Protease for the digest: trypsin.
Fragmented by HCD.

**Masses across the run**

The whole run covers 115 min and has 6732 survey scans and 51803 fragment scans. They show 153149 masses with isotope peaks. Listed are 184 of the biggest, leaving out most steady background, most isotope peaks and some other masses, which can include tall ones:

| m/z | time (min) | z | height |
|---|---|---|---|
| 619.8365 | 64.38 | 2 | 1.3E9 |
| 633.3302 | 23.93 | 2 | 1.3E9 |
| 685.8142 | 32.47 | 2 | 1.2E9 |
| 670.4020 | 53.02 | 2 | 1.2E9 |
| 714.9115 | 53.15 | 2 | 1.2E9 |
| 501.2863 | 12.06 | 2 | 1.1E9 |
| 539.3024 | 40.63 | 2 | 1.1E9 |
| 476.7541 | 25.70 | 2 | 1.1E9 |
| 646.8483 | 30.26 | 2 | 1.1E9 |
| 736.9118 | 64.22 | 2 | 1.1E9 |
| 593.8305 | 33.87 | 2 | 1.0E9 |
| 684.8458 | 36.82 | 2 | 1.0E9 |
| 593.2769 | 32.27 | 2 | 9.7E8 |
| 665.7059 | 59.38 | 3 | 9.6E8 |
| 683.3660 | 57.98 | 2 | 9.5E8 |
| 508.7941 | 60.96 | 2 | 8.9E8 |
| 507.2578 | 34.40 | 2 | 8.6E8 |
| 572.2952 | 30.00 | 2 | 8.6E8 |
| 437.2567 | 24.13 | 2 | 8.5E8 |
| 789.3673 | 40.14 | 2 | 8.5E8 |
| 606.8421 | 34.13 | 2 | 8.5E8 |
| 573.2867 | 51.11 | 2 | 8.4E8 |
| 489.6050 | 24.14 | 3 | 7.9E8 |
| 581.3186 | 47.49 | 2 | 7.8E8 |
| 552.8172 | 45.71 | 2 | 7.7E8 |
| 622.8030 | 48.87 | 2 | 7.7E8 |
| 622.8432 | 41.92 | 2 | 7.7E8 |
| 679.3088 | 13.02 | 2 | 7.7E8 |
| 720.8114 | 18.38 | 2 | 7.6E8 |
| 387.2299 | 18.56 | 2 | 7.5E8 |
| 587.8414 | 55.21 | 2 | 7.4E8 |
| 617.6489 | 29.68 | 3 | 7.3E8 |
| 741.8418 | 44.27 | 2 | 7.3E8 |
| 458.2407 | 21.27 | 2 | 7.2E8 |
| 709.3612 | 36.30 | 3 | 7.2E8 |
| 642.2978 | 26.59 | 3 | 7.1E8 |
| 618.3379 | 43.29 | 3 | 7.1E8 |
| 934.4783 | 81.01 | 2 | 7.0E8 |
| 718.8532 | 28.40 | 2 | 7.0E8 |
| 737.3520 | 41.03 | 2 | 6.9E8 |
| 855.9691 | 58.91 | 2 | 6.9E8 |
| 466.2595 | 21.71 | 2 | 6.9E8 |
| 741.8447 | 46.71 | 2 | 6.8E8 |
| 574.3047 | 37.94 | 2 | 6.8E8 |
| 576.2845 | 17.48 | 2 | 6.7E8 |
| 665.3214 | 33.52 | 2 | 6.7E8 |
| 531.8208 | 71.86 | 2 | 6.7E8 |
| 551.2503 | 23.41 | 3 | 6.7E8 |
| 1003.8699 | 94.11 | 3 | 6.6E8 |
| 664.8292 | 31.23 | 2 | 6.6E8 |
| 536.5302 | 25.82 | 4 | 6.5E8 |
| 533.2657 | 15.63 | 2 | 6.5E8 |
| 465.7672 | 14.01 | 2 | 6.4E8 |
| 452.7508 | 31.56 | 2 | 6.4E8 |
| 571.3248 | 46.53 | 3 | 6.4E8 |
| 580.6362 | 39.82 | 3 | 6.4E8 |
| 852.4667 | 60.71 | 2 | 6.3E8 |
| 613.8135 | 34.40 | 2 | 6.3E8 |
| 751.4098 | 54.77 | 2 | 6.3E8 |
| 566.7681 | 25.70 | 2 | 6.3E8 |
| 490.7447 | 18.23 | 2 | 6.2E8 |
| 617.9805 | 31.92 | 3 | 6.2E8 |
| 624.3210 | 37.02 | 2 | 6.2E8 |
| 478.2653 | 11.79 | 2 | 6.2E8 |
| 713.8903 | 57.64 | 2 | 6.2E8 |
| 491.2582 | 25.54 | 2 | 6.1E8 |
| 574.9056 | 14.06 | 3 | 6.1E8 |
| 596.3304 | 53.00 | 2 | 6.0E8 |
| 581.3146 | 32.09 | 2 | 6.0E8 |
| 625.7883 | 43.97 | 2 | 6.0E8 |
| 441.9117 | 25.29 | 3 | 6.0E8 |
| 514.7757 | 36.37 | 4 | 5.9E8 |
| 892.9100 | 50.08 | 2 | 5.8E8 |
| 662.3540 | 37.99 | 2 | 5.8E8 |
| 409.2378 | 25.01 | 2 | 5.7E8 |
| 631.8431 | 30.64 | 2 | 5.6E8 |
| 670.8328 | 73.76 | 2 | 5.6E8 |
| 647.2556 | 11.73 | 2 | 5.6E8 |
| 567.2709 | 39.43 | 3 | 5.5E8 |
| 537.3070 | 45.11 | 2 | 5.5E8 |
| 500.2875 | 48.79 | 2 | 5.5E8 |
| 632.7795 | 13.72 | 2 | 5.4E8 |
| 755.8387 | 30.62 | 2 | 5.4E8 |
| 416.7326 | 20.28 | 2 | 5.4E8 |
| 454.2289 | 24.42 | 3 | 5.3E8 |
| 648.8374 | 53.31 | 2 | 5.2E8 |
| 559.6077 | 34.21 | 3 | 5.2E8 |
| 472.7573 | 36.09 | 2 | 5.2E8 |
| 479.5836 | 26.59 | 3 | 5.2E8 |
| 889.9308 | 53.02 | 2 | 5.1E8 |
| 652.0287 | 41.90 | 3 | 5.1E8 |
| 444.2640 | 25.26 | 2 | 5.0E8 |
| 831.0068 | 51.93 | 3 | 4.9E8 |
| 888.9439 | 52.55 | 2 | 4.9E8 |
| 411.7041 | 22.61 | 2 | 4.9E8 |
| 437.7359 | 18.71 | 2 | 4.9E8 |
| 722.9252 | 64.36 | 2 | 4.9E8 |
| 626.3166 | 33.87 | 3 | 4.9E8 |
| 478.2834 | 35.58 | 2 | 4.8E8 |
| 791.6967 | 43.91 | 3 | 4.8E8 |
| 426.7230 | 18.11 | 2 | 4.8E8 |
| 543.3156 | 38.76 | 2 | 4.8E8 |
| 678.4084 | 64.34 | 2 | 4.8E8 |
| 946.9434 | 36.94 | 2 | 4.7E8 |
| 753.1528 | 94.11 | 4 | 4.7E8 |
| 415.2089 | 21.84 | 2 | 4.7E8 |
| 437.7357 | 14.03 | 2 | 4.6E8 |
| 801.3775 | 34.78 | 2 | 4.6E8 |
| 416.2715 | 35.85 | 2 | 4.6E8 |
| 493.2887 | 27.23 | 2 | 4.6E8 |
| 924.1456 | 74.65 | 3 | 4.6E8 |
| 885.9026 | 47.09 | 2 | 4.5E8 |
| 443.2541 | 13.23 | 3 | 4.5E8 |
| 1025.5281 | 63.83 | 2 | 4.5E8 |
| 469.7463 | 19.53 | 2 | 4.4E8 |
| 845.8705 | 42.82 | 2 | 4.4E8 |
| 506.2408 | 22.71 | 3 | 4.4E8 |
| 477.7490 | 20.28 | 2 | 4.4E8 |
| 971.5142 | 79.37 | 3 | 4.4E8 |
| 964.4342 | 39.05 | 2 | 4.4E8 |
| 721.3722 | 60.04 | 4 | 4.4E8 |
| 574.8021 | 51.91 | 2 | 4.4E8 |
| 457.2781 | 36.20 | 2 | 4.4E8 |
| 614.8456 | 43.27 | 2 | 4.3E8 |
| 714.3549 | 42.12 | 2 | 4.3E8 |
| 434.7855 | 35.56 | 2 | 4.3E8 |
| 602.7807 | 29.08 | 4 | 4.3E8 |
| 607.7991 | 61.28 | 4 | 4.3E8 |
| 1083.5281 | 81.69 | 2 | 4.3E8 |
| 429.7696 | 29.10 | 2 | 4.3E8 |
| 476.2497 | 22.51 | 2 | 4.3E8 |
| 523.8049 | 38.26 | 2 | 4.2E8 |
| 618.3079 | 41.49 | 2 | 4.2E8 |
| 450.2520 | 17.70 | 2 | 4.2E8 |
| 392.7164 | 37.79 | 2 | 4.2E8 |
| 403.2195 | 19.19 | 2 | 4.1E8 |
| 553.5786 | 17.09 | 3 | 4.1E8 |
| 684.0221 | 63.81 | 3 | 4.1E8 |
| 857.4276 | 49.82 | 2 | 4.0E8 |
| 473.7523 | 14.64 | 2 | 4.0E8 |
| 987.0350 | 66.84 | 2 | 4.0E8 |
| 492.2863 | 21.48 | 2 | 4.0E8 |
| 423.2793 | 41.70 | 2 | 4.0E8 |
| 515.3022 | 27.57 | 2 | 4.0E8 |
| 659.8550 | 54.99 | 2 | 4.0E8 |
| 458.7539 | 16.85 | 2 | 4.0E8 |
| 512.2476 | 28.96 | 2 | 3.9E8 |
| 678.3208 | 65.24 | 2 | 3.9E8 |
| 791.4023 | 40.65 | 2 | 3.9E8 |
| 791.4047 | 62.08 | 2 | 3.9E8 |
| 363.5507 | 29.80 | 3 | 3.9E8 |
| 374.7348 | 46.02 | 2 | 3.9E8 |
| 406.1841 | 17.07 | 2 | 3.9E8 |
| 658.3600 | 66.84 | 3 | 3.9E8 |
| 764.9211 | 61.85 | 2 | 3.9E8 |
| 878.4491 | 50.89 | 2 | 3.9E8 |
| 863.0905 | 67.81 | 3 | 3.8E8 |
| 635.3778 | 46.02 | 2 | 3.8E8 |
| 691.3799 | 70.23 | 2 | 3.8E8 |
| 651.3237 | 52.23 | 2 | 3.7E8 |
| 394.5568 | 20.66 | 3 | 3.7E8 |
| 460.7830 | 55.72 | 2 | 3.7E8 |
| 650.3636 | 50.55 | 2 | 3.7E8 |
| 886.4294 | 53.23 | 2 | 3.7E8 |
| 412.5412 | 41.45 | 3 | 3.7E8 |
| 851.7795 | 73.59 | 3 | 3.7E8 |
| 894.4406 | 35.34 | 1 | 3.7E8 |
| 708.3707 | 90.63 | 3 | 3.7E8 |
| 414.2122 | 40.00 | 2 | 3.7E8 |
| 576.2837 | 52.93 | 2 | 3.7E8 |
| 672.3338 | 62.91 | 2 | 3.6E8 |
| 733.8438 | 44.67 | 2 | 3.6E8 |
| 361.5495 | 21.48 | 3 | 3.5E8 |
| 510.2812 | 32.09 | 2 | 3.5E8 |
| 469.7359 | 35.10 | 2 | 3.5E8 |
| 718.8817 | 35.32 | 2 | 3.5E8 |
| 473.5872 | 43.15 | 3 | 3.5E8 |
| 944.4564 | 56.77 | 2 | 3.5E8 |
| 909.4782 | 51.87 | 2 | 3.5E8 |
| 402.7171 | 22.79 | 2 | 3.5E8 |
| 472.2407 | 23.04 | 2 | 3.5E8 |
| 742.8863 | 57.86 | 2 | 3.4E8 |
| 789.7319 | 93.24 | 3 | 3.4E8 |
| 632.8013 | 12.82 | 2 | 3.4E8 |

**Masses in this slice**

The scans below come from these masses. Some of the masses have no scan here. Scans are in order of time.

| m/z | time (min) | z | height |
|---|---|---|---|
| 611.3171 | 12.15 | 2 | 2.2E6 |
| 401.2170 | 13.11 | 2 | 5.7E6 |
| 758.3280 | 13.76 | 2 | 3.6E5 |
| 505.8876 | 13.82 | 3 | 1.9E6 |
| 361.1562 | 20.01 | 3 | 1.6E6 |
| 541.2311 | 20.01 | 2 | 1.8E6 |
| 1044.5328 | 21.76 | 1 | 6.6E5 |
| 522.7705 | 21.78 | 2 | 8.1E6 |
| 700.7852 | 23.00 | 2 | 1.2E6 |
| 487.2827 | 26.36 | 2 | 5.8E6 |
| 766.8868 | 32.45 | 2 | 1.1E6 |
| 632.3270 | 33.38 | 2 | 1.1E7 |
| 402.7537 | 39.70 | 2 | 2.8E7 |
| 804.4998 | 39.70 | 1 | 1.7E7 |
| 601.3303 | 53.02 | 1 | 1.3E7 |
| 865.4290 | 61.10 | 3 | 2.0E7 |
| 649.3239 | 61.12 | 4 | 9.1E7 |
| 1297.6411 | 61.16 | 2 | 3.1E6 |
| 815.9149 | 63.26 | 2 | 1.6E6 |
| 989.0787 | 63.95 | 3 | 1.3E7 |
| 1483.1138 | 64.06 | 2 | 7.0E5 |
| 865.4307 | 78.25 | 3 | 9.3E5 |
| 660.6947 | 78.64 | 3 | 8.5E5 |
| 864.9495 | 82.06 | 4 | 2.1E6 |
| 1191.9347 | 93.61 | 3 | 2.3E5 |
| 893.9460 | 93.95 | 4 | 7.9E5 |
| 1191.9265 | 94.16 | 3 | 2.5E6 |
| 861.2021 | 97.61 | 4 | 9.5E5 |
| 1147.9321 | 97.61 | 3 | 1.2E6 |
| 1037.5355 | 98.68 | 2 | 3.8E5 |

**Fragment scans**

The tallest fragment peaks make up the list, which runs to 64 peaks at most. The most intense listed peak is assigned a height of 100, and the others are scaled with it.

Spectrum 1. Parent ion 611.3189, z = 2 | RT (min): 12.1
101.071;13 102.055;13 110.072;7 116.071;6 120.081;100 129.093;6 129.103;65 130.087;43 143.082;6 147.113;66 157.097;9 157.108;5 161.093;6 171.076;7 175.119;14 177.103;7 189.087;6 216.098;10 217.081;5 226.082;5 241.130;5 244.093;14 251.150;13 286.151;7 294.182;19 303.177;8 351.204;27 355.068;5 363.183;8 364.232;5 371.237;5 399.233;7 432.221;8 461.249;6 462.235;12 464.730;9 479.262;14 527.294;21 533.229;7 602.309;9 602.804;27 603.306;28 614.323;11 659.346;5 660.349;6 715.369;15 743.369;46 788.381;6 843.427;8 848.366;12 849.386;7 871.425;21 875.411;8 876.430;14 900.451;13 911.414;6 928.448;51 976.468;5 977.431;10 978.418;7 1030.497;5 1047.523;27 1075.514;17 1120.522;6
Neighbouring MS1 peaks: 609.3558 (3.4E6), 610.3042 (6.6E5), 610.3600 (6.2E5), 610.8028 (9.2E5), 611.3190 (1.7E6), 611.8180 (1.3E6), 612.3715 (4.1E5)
Fragment assignments: 147.113 [y1], 294.182 [y2], 351.204 [y3], 479.262 [y4], 286.151 [b2], 399.233 [b3], 527.294 [b4], 614.323 [b5], 743.369 [b6], 871.425 [b7], 928.448 [b8], 464.730 [b8^2], 1075.514 [b9], 129.103 [y1-H2O], 130.087 [y1-NH3], 461.249 [y4-H2O], 462.235 [y4-NH3], 1047.523 [y9-H2O], 363.183 [b6-H2O^2], 911.414 [b8-NH3], 371.237 [a3], 715.369 [a6], 843.427 [a7], 900.451 [a8], 602.309 [precursor-H2O^2], 602.804 [precursor-NH3^2], 189.087 [int(SE-CO)], 216.098 [int(QS)], 217.081 [int(SE)], 101.071 [immonium Q], 102.055 [immonium E], 120.081 [immonium F], 603.306 [precursor-NH3^2+i]
Hits:
* REIQSEQGFK | firm

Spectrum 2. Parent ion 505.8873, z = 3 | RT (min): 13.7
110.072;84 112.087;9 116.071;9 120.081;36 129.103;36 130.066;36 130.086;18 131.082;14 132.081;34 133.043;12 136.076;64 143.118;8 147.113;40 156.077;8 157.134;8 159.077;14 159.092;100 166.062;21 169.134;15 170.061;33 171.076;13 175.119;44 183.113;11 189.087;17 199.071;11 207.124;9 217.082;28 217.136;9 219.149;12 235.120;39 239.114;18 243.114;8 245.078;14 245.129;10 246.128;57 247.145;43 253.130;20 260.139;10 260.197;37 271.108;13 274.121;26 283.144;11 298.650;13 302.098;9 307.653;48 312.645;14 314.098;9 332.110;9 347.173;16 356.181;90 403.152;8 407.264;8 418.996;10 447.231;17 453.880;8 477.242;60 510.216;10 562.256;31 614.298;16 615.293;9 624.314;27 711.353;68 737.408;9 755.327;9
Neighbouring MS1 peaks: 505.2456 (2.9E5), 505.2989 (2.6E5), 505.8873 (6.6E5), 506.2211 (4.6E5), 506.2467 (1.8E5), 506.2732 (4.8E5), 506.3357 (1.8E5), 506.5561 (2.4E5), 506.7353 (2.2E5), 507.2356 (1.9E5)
Fragment assignments: 175.119 [y1], 477.242 [y4], 614.298 [y5], 307.653 [y5^2], 711.353 [y6], 356.181 [y6^2], 298.650 [y5-H2O^2], 347.173 [y6-H2O^2], 260.139 [a2], 302.098 [int(DAD)], 314.098 [int(DTD-H2O)], 332.110 [int(DTD)], 110.072 [immonium H], 112.087 [immonium R-NH3], 159.092 [immonium W]
Hits:
* WTDTDADPHSTNR | good

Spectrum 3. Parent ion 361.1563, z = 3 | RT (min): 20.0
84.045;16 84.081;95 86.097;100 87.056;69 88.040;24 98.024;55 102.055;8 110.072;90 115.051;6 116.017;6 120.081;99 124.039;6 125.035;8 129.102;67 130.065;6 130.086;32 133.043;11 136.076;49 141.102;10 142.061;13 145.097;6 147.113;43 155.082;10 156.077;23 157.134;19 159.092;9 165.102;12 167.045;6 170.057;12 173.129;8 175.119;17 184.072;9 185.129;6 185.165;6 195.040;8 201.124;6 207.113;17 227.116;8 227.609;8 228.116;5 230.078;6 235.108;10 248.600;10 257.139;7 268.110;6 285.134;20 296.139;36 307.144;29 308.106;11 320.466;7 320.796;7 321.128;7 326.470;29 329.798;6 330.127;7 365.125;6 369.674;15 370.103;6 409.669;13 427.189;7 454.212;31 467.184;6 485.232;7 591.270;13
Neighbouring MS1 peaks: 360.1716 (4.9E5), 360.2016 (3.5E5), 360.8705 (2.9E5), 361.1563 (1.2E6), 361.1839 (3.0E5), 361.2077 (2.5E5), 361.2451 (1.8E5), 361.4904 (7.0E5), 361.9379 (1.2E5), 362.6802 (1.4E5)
Fragment assignments: 147.113 [y1], 307.144 [y2], 454.212 [y3], 227.609 [y3^2], 591.270 [y4], 296.139 [y4^2], 369.674 [y5^2], 427.189 [y6^2], 129.102 [y1-H2O], 130.086 [y1-NH3], 87.056 [a1], 84.081 [immonium K-NH3], 88.040 [immonium D], 110.072 [immonium H], 120.081 [immonium F], 133.043 [immonium C(cam)]
Hits:
* NNDFHFC[+57.0215]K | firm

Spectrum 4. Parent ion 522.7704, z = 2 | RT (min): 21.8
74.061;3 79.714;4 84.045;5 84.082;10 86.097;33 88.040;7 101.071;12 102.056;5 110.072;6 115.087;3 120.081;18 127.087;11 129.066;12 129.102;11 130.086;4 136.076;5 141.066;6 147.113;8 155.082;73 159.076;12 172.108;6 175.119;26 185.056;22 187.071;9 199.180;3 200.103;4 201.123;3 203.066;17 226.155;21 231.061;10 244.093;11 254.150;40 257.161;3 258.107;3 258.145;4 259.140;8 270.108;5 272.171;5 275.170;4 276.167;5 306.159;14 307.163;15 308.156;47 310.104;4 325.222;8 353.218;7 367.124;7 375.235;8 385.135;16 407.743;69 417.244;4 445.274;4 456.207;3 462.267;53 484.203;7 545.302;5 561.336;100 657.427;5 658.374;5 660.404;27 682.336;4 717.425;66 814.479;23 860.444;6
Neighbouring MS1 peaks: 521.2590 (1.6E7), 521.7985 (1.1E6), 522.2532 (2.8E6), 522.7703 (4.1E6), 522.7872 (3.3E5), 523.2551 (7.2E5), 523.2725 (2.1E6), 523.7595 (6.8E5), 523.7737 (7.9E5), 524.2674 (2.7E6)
Fragment assignments: 175.119 [y1], 276.167 [y2], 375.235 [y3], 462.267 [y4], 561.336 [y5], 660.404 [y6], 717.425 [y7], 814.479 [y8], 407.743 [y8^2], 231.061 [b2], 385.135 [b4], 484.203 [b5], 259.140 [y2-NH3], 310.104 [b3-H2O], 367.124 [b4-H2O], 88.040 [a1], 203.066 [a2], 456.207 [a5], 127.087 [int(PG-CO)], 155.082 [int(PG)], 201.123 [int(VT)], 254.150 [int(PGV)], 270.108 [int(DPG)], 353.218 [int(PGVV)], 74.061 [immonium T]
Hits:
* DDPGVVSVTR | firm

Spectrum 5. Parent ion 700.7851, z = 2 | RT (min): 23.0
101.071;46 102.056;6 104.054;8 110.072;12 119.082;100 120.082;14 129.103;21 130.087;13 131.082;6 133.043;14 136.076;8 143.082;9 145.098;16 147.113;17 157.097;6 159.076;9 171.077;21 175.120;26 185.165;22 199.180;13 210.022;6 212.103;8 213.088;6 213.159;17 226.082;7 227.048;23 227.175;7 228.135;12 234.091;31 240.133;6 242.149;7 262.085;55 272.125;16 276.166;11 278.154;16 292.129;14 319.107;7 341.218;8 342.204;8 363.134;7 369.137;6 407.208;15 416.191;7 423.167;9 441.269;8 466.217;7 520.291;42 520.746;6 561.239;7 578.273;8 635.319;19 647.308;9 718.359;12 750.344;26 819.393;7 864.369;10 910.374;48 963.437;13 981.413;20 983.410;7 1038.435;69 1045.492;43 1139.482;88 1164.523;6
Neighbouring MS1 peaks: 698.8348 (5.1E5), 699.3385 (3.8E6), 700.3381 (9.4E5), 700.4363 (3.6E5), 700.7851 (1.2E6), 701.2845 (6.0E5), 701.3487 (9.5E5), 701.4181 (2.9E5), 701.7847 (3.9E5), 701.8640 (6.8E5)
Fragment assignments: 175.120 [y1], 276.166 [y2], 407.208 [y3], 520.291 [y4], 635.319 [y5], 750.344 [y6], 910.374 [y7], 981.413 [y8], 1038.435 [y9], 1139.482 [y10], 262.085 [b2], 363.134 [b3], 561.239 [y10-H2O^2], 234.091 [a2], 131.082 [int(TG-CO)], 159.076 [int(TG)], 319.107 [int(C[+57.0215]TG)], 104.054 [immonium M], 133.043 [immonium C(cam)]
Hits:
* TC[+57.0215]TGAC[+57.0215]DDLMTR | firm

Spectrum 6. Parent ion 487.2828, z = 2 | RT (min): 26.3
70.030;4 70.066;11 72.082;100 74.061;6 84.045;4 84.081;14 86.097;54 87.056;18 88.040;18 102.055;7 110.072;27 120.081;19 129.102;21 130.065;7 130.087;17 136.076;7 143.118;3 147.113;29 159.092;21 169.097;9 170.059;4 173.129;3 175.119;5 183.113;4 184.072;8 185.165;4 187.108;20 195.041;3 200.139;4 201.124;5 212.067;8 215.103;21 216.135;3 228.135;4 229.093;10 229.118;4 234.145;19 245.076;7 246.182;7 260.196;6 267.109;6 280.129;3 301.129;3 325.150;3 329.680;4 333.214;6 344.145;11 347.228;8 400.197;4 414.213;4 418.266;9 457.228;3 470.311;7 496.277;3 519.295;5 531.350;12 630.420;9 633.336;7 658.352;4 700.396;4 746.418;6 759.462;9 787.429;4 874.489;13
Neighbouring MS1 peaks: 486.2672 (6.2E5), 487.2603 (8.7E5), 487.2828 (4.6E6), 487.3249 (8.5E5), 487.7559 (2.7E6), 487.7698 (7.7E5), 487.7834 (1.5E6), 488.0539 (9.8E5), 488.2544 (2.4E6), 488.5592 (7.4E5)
Fragment assignments: 147.113 [y1], 246.182 [y2], 347.228 [y3], 418.266 [y4], 531.350 [y5], 630.420 [y6], 759.462 [y7], 874.489 [y8], 215.103 [b2], 344.145 [b3], 129.102 [y1-H2O], 130.087 [y1-NH3], 201.124 [y4-NH3^2], 187.108 [a2], 229.118 [int(EV)], 245.076 [int(DE)], 457.228 [int(DEVL)], 72.082 [immonium V], 74.061 [immonium T], 84.045 [immonium E-H2O], 84.081 [immonium K-NH3], 86.097 [immonium L/I], 88.040 [immonium D], 102.055 [immonium E]
Hits:
* VDEVLATVK | firm

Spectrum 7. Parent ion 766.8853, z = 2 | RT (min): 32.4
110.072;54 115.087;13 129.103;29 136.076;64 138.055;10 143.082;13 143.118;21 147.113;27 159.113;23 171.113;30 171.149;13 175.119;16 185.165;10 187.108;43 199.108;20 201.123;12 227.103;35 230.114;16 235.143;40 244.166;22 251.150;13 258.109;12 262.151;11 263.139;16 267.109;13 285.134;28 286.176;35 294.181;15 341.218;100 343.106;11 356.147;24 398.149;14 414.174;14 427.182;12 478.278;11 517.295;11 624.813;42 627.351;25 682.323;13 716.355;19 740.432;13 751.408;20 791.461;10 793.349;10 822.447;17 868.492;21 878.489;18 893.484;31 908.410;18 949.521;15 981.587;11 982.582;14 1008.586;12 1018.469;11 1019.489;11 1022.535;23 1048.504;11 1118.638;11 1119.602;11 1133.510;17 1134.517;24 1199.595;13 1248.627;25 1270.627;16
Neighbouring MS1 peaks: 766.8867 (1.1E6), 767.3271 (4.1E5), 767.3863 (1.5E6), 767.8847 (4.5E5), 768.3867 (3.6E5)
Fragment assignments: 147.113 [y1], 627.351 [y5], 740.432 [y6], 868.492 [y7], 1199.595 [y10], 1270.627 [y11], 263.139 [b2], 793.349 [b7], 129.103 [y1-H2O], 235.143 [a2], 110.072 [immonium H], 136.076 [immonium Y]
Hits:
* VYADDTQLTEHLK | firm
Probably co-isolated: GLDPEEAASSVHPPK, charge 2, m/z 767.38; its peaks: 171.113 [b2], 244.166 [y2], 341.218 [y3], 478.278 [y4], 751.408 [y7], 822.447 [y8], 893.484 [y9], 1022.535 [y10], 1248.627 [y12]

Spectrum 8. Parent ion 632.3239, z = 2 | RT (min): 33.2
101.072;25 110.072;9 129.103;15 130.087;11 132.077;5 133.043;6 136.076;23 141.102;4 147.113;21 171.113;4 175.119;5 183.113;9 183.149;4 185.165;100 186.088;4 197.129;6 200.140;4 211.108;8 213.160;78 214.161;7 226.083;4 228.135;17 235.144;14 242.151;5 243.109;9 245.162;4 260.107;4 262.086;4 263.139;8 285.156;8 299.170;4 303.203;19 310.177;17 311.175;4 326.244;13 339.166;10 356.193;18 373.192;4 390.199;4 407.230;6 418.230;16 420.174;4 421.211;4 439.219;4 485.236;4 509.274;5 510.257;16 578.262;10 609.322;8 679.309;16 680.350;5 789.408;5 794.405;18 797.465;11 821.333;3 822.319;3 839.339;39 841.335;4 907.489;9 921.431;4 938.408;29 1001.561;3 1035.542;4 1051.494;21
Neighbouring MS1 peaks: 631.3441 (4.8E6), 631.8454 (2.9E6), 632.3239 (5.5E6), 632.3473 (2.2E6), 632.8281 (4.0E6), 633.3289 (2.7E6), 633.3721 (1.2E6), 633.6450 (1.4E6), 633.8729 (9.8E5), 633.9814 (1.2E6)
Fragment assignments: 147.113 [y1], 303.203 [y3], 418.230 [y4], 578.262 [y5], 679.309 [y6], 839.339 [y7], 420.174 [y7^2], 938.408 [y8], 1051.494 [y9], 213.160 [b2], 326.244 [b3], 129.103 [y1-H2O], 130.087 [y1-NH3], 821.333 [y7-H2O], 822.319 [y7-NH3], 185.165 [a2], 260.107 [int(VC[+57.0215])], 262.086 [int(C[+57.0215]T)], 373.192 [int(IVC[+57.0215])], 133.043 [immonium C(cam)]
Hits:
* LVIVC[+57.0215]TC[+57.0215]N[+0.9840]GVK | firm

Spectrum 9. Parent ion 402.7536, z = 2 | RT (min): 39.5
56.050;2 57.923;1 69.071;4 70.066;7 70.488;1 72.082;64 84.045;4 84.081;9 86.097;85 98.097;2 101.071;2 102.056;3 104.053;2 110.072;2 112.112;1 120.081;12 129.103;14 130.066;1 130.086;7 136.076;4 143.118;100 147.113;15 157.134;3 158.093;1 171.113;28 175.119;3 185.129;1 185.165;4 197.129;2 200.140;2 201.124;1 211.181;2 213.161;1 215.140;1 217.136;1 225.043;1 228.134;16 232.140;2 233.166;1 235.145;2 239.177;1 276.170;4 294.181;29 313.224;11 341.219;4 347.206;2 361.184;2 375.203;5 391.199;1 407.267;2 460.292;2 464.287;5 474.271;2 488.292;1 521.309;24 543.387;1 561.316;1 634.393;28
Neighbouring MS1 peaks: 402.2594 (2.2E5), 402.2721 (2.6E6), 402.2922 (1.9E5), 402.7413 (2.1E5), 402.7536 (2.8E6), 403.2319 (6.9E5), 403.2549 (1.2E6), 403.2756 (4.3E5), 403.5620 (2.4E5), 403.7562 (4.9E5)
Fragment assignments: 147.113 [y1], 294.181 [y2], 407.267 [y3], 464.287 [y4], 521.309 [y5], 634.393 [y6], 171.113 [b2], 341.219 [b4], 129.103 [y1-H2O], 130.086 [y1-NH3], 276.170 [y2-H2O], 143.118 [a2], 313.224 [a4], 185.165 [int(VI-CO)], 213.161 [int(VI)], 228.134 [int(IGG)], 375.203 [int(GGIF)], 72.082 [immonium V], 84.081 [immonium K-NH3], 86.097 [immonium L/I], 120.081 [immonium F]
Hits:
* AVIGGIFK | firm

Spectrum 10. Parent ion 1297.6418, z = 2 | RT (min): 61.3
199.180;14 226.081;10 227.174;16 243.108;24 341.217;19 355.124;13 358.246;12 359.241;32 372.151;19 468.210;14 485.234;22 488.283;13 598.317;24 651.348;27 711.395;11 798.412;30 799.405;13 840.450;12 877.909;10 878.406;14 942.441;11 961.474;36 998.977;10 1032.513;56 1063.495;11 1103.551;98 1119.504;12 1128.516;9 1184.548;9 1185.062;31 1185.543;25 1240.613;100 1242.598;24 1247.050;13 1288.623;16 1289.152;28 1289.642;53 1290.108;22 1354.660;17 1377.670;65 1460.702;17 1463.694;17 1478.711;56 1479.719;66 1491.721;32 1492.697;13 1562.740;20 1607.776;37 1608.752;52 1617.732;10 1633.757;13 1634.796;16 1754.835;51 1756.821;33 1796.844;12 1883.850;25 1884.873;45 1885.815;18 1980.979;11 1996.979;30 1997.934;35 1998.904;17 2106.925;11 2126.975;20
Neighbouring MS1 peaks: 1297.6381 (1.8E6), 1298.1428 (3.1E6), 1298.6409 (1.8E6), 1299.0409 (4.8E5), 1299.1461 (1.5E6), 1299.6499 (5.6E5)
Fragment assignments: 359.241 [y3], 488.283 [y4], 651.348 [y5], 798.412 [y6], 961.474 [y7], 1032.513 [y8], 1103.551 [y9], 1240.613 [y10], 1377.670 [y11], 1478.711 [y12], 1607.776 [y13], 1754.835 [y14], 877.909 [y14^2], 1883.850 [y15], 942.441 [y15^2], 1996.979 [y16], 998.977 [y16^2], 1063.495 [y17^2], 1184.548 [y19^2], 227.174 [b2], 341.217 [b3], 598.317 [b5], 711.395 [b6], 840.450 [b7], 1354.660 [b11], 1491.721 [b12], 1562.740 [b13], 1796.844 [b15], 1460.702 [y12-H2O], 199.180 [a2], 1288.623 [precursor-H2O^2], 243.108 [int(NQ)], 372.151 [int(NQE)], 485.234 [int(LNQE)], 878.406 [y14^2+i], 1479.719 [y12+i]
Hits:
* LLNQELEFETHHAAYFYEAIR | firm

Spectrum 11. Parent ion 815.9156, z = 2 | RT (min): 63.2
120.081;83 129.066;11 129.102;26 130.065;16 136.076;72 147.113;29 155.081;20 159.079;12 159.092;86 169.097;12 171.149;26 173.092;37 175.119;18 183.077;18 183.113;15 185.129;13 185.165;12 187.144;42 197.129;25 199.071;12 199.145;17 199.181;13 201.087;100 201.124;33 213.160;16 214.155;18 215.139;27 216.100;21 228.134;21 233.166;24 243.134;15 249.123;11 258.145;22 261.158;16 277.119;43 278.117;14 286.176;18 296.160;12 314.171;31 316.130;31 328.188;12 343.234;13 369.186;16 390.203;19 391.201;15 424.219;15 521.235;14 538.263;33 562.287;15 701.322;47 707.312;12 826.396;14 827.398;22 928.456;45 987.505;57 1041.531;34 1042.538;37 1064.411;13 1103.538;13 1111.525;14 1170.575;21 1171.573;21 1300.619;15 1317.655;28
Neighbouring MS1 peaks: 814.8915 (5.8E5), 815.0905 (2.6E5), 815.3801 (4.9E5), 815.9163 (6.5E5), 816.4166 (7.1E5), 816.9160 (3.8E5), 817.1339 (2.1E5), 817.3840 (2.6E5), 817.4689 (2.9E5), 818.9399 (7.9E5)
Fragment assignments: no ion series assigned
Hits: no peptide assigned

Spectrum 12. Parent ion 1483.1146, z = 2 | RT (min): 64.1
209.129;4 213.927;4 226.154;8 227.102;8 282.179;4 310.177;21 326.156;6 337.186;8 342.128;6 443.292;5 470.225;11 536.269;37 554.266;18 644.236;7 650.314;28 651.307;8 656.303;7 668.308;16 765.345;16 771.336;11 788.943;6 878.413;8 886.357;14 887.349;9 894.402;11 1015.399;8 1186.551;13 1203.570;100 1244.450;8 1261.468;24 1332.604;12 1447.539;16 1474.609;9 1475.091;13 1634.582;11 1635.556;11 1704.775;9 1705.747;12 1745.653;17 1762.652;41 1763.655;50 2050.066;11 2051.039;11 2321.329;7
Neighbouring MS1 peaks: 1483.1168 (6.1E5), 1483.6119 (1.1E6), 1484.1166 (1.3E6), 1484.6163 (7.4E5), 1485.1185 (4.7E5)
Fragment assignments: 310.177 [y2], 536.269 [y4], 650.314 [y5], 765.345 [y6], 878.413 [y7], 1203.570 [y10], 1332.604 [y11], 1704.775 [y14], 226.154 [b2], 470.225 [b4], 656.303 [b5], 771.336 [b6], 886.357 [b7], 1015.399 [b8], 1261.468 [b10], 1447.539 [b12], 1762.652 [b14], 1186.551 [y10-NH3], 209.129 [b2-NH3], 337.186 [b3-H2O], 1244.450 [b10-NH3], 1474.609 [precursor-NH3^2], 227.102 [int(PE)], 326.156 [int(PPM)], 342.128 [int(PED)], 554.266 [int(PPMID)], 668.308 [int(PPMIDN)], 1763.655 [b14+i]
Hits:
* KPEDWDDEMDGEWEPPMIDNPEYK | firm

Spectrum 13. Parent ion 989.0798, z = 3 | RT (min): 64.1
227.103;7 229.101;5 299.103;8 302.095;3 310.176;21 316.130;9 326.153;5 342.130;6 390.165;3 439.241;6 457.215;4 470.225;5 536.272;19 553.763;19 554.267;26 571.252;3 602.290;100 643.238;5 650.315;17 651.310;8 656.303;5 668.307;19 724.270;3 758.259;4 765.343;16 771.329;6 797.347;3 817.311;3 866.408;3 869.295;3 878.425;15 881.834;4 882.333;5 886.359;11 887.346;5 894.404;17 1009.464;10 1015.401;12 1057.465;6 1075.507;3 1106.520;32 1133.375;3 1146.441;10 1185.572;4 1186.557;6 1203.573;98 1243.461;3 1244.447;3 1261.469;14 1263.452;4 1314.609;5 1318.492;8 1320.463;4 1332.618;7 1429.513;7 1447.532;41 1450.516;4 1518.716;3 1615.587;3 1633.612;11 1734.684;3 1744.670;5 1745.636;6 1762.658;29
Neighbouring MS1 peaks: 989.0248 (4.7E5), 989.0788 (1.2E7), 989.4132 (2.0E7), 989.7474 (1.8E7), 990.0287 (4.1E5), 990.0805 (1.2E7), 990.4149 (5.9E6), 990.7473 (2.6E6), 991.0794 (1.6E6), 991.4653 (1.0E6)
Same neutral mass as scan 12, at another charge and at about the same time. Recurring here: that scan's b14, y2, y4, y5, y6, y7, y10 and y11.
Fragment assignments: 310.176 [y2], 536.272 [y4], 650.315 [y5], 765.343 [y6], 878.425 [y7], 1009.464 [y8], 1106.520 [y9], 553.763 [y9^2], 1203.573 [y10], 602.290 [y10^2], 1332.618 [y11], 470.225 [b4], 656.303 [b5], 771.329 [b6], 886.359 [b7], 1015.401 [b8], 1146.441 [b9], 1261.469 [b10], 1318.492 [b11], 1447.532 [b12], 724.270 [b12^2], 1633.612 [b13], 817.311 [b13^2], 1762.658 [b14], 881.834 [b14^2], 1185.572 [y10-H2O], 1186.557 [y10-NH3], 1314.609 [y11-H2O], 227.103 [b4-NH3^2], 1243.461 [b10-H2O], 1244.447 [b10-NH3], 1429.513 [b12-H2O], 1745.636 [b14-NH3], 229.101 [int(PM)], 316.130 [int(EW)], 326.153 [int(PPM)], 342.130 [int(PED)], 390.165 [int(PEY)], 439.241 [int(PPMI)], 457.215 [int(PMID)], 554.267 [int(PPMID)], 571.252 [int(PMIDN)], 643.238 [int(PEDWD)], 668.307 [int(PPMIDN)], 758.259 [int(PEDWDD)], 882.333 [b14^2+i]
Hits:
* KPEDWDDEMDGEWEPPMIDNPEYK | firm

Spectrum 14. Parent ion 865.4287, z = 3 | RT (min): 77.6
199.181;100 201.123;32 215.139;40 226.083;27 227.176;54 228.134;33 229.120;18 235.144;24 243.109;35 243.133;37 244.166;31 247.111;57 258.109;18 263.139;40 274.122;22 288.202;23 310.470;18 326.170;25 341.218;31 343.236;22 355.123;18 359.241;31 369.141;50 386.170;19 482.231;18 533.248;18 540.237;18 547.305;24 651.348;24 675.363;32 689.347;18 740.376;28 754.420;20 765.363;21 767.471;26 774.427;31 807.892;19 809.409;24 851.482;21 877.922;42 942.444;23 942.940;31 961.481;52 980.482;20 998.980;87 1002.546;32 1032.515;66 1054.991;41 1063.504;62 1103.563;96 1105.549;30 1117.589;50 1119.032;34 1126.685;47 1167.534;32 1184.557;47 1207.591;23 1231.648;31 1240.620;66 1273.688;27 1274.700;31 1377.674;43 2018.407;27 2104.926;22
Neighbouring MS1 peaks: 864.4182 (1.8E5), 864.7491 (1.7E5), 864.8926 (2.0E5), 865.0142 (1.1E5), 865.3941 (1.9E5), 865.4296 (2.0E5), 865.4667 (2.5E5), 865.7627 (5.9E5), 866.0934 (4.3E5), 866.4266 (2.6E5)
The same neutral mass as scan 10, in a different charge state, but 16 min later. Shared peaks include scan 10's y9, y10, y11, y14^2, y15^2, y16^2, y17^2 and y19^2.
Fragment assignments: 288.202 [y2], 359.241 [y3], 651.348 [y5], 961.481 [y7], 1032.515 [y8], 1103.563 [y9], 1240.620 [y10], 1377.674 [y11], 689.347 [y11^2], 877.922 [y14^2], 942.444 [y15^2], 998.980 [y16^2], 1063.504 [y17^2], 1184.557 [y19^2], 227.176 [b2], 341.218 [b3], 1054.991 [y17-NH3^2], 1119.032 [y18-NH3^2], 199.181 [a2], 215.139 [int(EL-CO)], 228.134 [int(LN)], 243.109 [int(NQ)], 243.133 [int(EL)], 258.109 [int(QE)], 942.940 [y15^2+i]
Hits:
* LLNQELEFETHHAAYFYEAIR | firm
Probably co-isolated: LQVEHPITEC[+57.0215]ITGIDIVQQMLR, charge 3, m/z 865.13; its peaks: 547.305 [y4], 675.363 [y5], 774.427 [y6], 1002.546 [y8], 1273.688 [y11]

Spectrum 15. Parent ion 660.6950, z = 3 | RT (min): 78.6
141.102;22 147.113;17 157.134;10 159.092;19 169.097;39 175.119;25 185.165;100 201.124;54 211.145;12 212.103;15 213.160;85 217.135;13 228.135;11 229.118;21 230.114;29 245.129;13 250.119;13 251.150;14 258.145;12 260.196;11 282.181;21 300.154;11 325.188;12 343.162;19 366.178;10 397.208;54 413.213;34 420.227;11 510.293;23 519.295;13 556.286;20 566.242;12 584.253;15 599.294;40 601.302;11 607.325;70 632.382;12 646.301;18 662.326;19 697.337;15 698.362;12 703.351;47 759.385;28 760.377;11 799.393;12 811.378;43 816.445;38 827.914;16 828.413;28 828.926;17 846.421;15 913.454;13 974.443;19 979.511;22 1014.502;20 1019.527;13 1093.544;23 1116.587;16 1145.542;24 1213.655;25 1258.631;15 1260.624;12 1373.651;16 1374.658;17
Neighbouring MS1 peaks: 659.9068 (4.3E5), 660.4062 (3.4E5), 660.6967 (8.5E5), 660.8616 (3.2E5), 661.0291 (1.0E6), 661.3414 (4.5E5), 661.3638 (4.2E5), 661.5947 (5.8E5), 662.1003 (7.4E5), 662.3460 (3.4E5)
Fragment assignments: 147.113 [y1], 413.213 [y3], 599.294 [y4], 300.154 [y4^2], 698.362 [y5], 913.454 [y7], 1014.502 [y8], 1145.542 [y9], 1258.631 [y10], 1373.651 [y11], 827.914 [y14^2], 213.160 [b2], 258.145 [y2-H2O], 185.165 [a2], 282.181 [int(LPA)], 397.208 [int(PALD)], 510.293 [int(PALDL)], 159.092 [immonium W], 828.413 [y14^2+i], 1374.658 [y11+i]
Hits:
* LVLPALDLMTNTVWHEK | firm

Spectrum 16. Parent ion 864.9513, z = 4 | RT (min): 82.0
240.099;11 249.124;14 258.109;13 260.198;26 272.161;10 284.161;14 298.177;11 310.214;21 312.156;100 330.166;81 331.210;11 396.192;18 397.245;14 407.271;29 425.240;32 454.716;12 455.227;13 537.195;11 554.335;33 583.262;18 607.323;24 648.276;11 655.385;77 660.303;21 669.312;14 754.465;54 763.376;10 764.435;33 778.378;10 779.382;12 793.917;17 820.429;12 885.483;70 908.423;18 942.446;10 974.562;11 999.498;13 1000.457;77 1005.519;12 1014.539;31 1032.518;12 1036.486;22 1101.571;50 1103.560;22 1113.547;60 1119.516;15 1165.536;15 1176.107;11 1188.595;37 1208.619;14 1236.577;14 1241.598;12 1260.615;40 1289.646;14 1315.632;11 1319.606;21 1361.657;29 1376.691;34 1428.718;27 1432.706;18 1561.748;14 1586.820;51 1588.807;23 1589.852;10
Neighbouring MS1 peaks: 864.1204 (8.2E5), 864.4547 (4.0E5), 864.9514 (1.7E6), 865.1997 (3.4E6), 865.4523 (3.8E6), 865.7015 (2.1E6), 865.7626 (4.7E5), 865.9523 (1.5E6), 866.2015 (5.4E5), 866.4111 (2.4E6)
Fragment assignments: 260.198 [y2], 407.271 [y3], 554.335 [y4], 655.385 [y5], 885.483 [y7], 1014.539 [y8], 1101.571 [y9], 1188.595 [y10], 1289.646 [y11], 1376.691 [y12], 1586.820 [y14], 793.917 [y14^2], 1005.519 [y27^3], 330.166 [b3], 1319.606 [b12], 660.303 [b12^2], 1561.748 [b14], 312.156 [b3-H2O], 425.240 [b4-H2O], 1032.518 [b19-NH3^2], 249.124 [int(TF)], 272.161 [int(TIG)], 298.177 [int(PLS)], 310.214 [int(PVL)], 396.192 [int(TFF)], 455.227 [int(KPDN)]
Hits:
* DLTIGYDNSKPDNKPVLPLSTSSEMVTFFLK | firm

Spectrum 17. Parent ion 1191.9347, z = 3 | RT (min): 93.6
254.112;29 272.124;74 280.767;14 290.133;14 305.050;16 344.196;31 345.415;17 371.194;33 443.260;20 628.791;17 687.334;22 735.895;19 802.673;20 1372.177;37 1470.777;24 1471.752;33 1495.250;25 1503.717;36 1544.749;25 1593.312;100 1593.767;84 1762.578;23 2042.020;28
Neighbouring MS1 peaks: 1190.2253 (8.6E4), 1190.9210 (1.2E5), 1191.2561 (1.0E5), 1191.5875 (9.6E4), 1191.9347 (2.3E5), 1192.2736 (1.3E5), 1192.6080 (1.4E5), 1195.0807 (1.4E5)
Fragment assignments: 1470.777 [y13], 735.895 [y13^2], 1372.177 [y24^2], 1495.250 [y26^2], 1544.749 [y27^2], 1593.312 [y28^2], 290.133 [b3], 272.124 [b3-H2O], 371.194 [b4-H2O]
Hits:
* TSTVPVFVEDLN[+0.9840]EQTLDDVPDKVEDIVAEVEK | tentative
* TSTVPVFVEDLNEQ[+0.9840]TLDDVPDKVEDIVAEVEK | speculative
The fragments leave the site open.

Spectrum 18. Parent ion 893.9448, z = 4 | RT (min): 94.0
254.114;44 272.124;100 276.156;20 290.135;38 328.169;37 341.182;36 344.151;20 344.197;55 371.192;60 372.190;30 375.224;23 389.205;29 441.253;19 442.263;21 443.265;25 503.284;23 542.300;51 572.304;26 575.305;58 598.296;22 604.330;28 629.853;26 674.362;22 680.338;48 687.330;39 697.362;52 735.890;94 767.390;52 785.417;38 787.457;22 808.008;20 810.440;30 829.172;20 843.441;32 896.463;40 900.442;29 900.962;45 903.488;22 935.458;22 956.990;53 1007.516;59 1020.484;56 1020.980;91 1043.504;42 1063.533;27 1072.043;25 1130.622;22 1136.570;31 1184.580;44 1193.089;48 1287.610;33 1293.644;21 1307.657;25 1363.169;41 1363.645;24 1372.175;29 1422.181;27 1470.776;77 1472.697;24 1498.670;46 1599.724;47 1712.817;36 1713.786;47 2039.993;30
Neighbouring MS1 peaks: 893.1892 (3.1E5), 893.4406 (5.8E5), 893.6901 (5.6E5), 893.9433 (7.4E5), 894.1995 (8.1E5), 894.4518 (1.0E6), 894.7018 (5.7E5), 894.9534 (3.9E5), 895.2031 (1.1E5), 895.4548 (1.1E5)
Fragment assignments: 276.156 [y2], 375.224 [y3], 575.305 [y5], 787.457 [y7], 629.853 [y11^2], 1470.776 [y13], 735.890 [y13^2], 785.417 [y14^2], 900.442 [y16^2], 956.990 [y17^2], 1007.516 [y18^2], 1193.089 [y21^2], 290.135 [b3], 389.205 [b4], 1184.580 [y21-NH3^2], 1363.169 [y24-NH3^2], 272.124 [b3-H2O], 371.192 [b4-H2O], 341.182 [int(PDK)], 344.197 [int(PVF)], 443.265 [int(VPVF)], 572.304 [int(PVFVE)]
Hits:
* TSTVPVFVEDLNEQTLDDVPDKVEDIVAEVEK | good

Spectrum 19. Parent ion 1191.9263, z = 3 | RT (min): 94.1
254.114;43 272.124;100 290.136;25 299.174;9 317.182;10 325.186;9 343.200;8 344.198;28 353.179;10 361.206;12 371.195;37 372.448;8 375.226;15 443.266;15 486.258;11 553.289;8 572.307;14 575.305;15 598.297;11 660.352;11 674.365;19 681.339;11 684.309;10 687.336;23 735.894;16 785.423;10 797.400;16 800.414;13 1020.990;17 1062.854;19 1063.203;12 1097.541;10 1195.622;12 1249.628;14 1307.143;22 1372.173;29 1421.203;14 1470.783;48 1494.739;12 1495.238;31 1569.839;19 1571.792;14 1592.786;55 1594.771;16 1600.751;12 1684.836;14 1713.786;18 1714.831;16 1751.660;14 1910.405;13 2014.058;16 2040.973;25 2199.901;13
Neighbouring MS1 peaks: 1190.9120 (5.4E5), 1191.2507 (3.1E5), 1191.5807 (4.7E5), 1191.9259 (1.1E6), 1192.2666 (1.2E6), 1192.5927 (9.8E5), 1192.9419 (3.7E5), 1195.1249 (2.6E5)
Fragment assignments: 375.226 [y3], 575.305 [y5], 674.365 [y6], 1470.783 [y13], 735.894 [y13^2], 1569.839 [y14], 785.423 [y14^2], 1684.836 [y15], 2014.058 [y18], 1249.628 [y22^2], 1307.143 [y23^2], 1421.203 [y25^2], 1494.739 [y26^2], 1592.786 [y28^2], 290.136 [b3], 486.258 [b5], 272.124 [b3-H2O], 371.195 [b4-H2O], 325.186 [int(QTL-H2O)], 343.200 [int(QTL)], 344.198 [int(PVF)], 443.266 [int(VPVF)], 572.307 [int(PVFVE)], 687.336 [int(PVFVED)], 1495.238 [y26^2+i]
Hits:
* TSTVPVFVEDLNEQTLDDVPDKVEDIVAEVEK isolated at M+1 | good

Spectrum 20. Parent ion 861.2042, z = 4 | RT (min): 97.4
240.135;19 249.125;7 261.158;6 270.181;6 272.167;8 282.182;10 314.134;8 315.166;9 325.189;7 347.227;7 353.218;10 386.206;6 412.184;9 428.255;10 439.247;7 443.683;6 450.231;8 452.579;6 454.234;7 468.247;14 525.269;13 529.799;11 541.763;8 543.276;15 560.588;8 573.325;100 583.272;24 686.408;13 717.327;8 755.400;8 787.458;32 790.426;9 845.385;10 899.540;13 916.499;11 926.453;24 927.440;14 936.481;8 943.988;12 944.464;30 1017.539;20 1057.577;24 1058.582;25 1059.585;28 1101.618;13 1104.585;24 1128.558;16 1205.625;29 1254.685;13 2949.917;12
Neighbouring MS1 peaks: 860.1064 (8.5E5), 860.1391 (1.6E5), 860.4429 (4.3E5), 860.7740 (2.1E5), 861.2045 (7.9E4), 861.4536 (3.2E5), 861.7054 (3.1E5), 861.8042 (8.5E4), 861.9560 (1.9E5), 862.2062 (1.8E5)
Fragment assignments: 347.227 [y3], 573.325 [y5], 686.408 [y6], 787.458 [y7], 916.499 [y8], 1017.539 [y9], 1104.585 [y10], 1205.625 [y11], 943.988 [y18^2], 543.276 [b5], 845.385 [b8], 944.464 [b9], 1128.558 [b11], 450.231 [y8-NH3^2], 412.184 [b4-H2O], 525.269 [b5-H2O], 926.453 [b9-H2O], 927.440 [b9-NH3], 240.135 [int(PAA)], 270.181 [int(GVL)], 282.182 [int(LPA)], 314.134 [int(PES)], 315.166 [int(SLN)], 325.189 [int(NLP)], 353.218 [int(LPAA)], 386.206 [int(ASLN)], 468.247 [int(PAALD)], 583.272 [int(PAALDD)]
Hits:
* EATQLMNGVLASLNLPAALDDVTSTETLPESLK | good

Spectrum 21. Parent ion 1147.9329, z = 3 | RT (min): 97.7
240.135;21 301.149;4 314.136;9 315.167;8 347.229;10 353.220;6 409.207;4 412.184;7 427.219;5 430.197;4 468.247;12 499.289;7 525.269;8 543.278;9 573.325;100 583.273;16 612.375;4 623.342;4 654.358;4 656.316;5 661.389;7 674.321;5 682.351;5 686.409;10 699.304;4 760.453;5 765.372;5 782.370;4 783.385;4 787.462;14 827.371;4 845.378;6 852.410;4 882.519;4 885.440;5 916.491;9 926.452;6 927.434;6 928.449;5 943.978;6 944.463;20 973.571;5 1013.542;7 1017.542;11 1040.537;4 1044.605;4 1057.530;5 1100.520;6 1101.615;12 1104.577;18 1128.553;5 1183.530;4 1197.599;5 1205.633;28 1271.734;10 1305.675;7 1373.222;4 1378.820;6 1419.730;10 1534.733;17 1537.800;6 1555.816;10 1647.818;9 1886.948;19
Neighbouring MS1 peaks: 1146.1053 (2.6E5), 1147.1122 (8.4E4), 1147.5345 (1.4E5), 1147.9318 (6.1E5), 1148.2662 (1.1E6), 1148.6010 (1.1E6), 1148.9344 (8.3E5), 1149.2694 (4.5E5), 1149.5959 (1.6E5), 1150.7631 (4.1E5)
The same neutral mass as scan 20, at another charge and at about the same time. Recurring here: that scan's y5, y6, y7, y8, y9, y10, y11 and y18^2.
Fragment assignments: 347.229 [y3], 573.325 [y5], 686.409 [y6], 787.462 [y7], 916.491 [y8], 1017.542 [y9], 1104.577 [y10], 1205.633 [y11], 1419.730 [y13], 1534.733 [y14], 1647.818 [y15], 1886.948 [y18], 943.978 [y18^2], 430.197 [b4], 543.278 [b5], 674.321 [b6], 845.378 [b8], 944.463 [b9], 1057.530 [b10], 1128.553 [b11], 1555.816 [b15], 412.184 [b4-H2O], 525.269 [b5-H2O], 656.316 [b6-H2O], 827.371 [b8-H2O], 926.452 [b9-H2O], 927.434 [b9-NH3], 1197.599 [b12-H2O], 1537.800 [b15-H2O], 240.135 [int(PAA)], 301.149 [int(ATQ)], 314.136 [int(PES)], 315.167 [int(SLN)], 353.220 [int(LPAA)], 427.219 [int(LPES)], 468.247 [int(PAALD)], 583.273 [int(PAALDD)]
Hits:
* EATQLMNGVLASLNLPAALDDVTSTETLPESLK | firm

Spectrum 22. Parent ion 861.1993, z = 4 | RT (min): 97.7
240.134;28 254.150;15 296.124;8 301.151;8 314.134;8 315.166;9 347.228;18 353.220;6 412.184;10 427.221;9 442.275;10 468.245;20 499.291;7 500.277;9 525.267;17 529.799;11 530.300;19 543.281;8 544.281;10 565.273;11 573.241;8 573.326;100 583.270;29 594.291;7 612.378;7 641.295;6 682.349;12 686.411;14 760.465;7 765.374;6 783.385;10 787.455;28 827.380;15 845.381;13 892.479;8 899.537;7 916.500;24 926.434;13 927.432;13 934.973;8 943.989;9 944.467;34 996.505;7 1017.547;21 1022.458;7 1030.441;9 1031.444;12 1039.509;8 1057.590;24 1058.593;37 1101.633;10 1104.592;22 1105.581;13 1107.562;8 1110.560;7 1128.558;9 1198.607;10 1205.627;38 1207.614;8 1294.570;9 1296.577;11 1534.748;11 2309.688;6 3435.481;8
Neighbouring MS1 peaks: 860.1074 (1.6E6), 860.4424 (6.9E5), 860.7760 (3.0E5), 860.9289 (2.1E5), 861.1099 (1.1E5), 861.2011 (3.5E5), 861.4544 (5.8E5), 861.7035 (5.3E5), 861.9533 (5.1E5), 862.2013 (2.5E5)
Same neutral mass as scan 21, in a different charge state and at about the same time. The peaks in common include scan 21's y6, y7, y8, y9, y10, y11, y14 and y18^2.
Fragment assignments: 347.228 [y3], 573.326 [y5], 686.411 [y6], 787.455 [y7], 916.500 [y8], 1017.547 [y9], 1104.592 [y10], 1205.627 [y11], 1534.748 [y14], 943.989 [y18^2], 543.281 [b5], 845.381 [b8], 944.467 [b9], 1128.558 [b11], 500.277 [y9-H2O^2], 544.281 [y10-NH3^2], 934.973 [y18-H2O^2], 1105.581 [y21-NH3^2], 412.184 [b4-H2O], 525.267 [b5-H2O], 827.380 [b8-H2O], 926.434 [b9-H2O], 927.432 [b9-NH3], 1039.509 [b10-H2O], 1110.560 [b11-H2O], 240.134 [int(PAA)], 296.124 [int(PES-H2O)], 301.151 [int(ATQ)], 314.134 [int(PES)], 315.166 [int(SLN)], 353.220 [int(LPAA)], 427.221 [int(LPES)], 468.245 [int(PAALD)], 583.270 [int(PAALDD)]
Hits:
* EATQLMNGVLASLNLPAALDDVTSTETLPESLK | good

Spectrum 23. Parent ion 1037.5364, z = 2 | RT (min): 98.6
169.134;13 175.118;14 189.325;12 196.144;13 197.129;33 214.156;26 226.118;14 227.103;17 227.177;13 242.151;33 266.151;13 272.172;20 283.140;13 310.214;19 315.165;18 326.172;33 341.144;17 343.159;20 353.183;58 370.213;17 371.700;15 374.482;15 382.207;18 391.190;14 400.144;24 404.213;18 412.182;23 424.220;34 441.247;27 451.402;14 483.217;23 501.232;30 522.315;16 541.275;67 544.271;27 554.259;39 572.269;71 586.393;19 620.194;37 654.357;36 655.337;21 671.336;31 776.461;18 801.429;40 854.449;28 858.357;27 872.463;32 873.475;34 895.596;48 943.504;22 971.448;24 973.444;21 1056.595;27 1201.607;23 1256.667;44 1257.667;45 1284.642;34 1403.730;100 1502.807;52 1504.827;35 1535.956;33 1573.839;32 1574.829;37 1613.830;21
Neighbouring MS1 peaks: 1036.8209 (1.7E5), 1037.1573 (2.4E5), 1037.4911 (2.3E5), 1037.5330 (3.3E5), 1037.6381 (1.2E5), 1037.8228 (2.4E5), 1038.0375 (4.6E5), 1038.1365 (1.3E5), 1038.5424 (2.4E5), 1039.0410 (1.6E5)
Fragment assignments: 404.213 [y4], 541.275 [y5], 654.357 [y6], 801.429 [y7], 872.463 [y8], 943.504 [y9], 1056.595 [y10], 1256.667 [y12], 1403.730 [y13], 1502.807 [y14], 1573.839 [y15], 501.232 [b6], 572.269 [b7], 671.336 [b8], 315.165 [y3-H2O], 854.449 [y8-H2O], 341.144 [b4-H2O], 412.182 [b5-H2O], 483.217 [b6-H2O], 554.259 [b7-H2O], 544.271 [a7], 242.151 [int(AAV)], 1257.667 [y12+i], 1574.829 [y15+i]
Hits:
* DGVSAAAVFAEIAAFLHAEGK | firm

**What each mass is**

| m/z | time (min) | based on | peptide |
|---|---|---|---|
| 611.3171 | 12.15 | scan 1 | REIQSEQGFK |
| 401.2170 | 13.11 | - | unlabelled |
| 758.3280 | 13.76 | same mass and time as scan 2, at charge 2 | WTDTDADPHSTNR |
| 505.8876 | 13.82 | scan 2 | WTDTDADPHSTNR |
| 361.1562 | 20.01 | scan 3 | NNDFHFC[+57.0215]K |
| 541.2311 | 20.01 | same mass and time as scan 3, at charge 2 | NNDFHFC[+57.0215]K |
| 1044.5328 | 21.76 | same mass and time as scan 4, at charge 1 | DDPGVVSVTR |
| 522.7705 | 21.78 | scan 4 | DDPGVVSVTR |
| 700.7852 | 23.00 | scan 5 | TC[+57.0215]TGAC[+57.0215]DDLMTR |
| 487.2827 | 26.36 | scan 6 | VDEVLATVK |
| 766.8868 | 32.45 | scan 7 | VYADDTQLTEHLK |
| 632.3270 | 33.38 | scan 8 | LVIVC[+57.0215]TC[+57.0215]N[+0.9840]GVK |
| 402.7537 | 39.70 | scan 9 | AVIGGIFK |
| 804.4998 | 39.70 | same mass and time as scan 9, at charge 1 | AVIGGIFK |
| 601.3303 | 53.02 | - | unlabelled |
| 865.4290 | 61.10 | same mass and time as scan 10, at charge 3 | LLNQELEFETHHAAYFYEAIR |
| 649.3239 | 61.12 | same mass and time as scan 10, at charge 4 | LLNQELEFETHHAAYFYEAIR |
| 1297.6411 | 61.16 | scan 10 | LLNQELEFETHHAAYFYEAIR |
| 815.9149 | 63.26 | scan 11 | unlabelled |
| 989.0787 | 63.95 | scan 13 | KPEDWDDEMDGEWEPPMIDNPEYK |
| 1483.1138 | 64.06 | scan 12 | KPEDWDDEMDGEWEPPMIDNPEYK |
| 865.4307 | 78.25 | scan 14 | LLNQELEFETHHAAYFYEAIR |
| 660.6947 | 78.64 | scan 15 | LVLPALDLMTNTVWHEK |
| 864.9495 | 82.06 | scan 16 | DLTIGYDNSKPDNKPVLPLSTSSEMVTFFLK |
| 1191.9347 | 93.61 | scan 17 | TSTVPVFVEDLN[+0.9840]EQTLDDVPDKVEDIVAEVEK (only a guess) |
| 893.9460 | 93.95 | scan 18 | TSTVPVFVEDLNEQTLDDVPDKVEDIVAEVEK |
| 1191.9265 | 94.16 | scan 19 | TSTVPVFVEDLNEQTLDDVPDKVEDIVAEVEK isolated at M+1 |
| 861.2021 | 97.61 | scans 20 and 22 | EATQLMNGVLASLNLPAALDDVTSTETLPESLK |
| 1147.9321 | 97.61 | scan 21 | EATQLMNGVLASLNLPAALDDVTSTETLPESLK |
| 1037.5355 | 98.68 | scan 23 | DGVSAAAVFAEIAAFLHAEGK |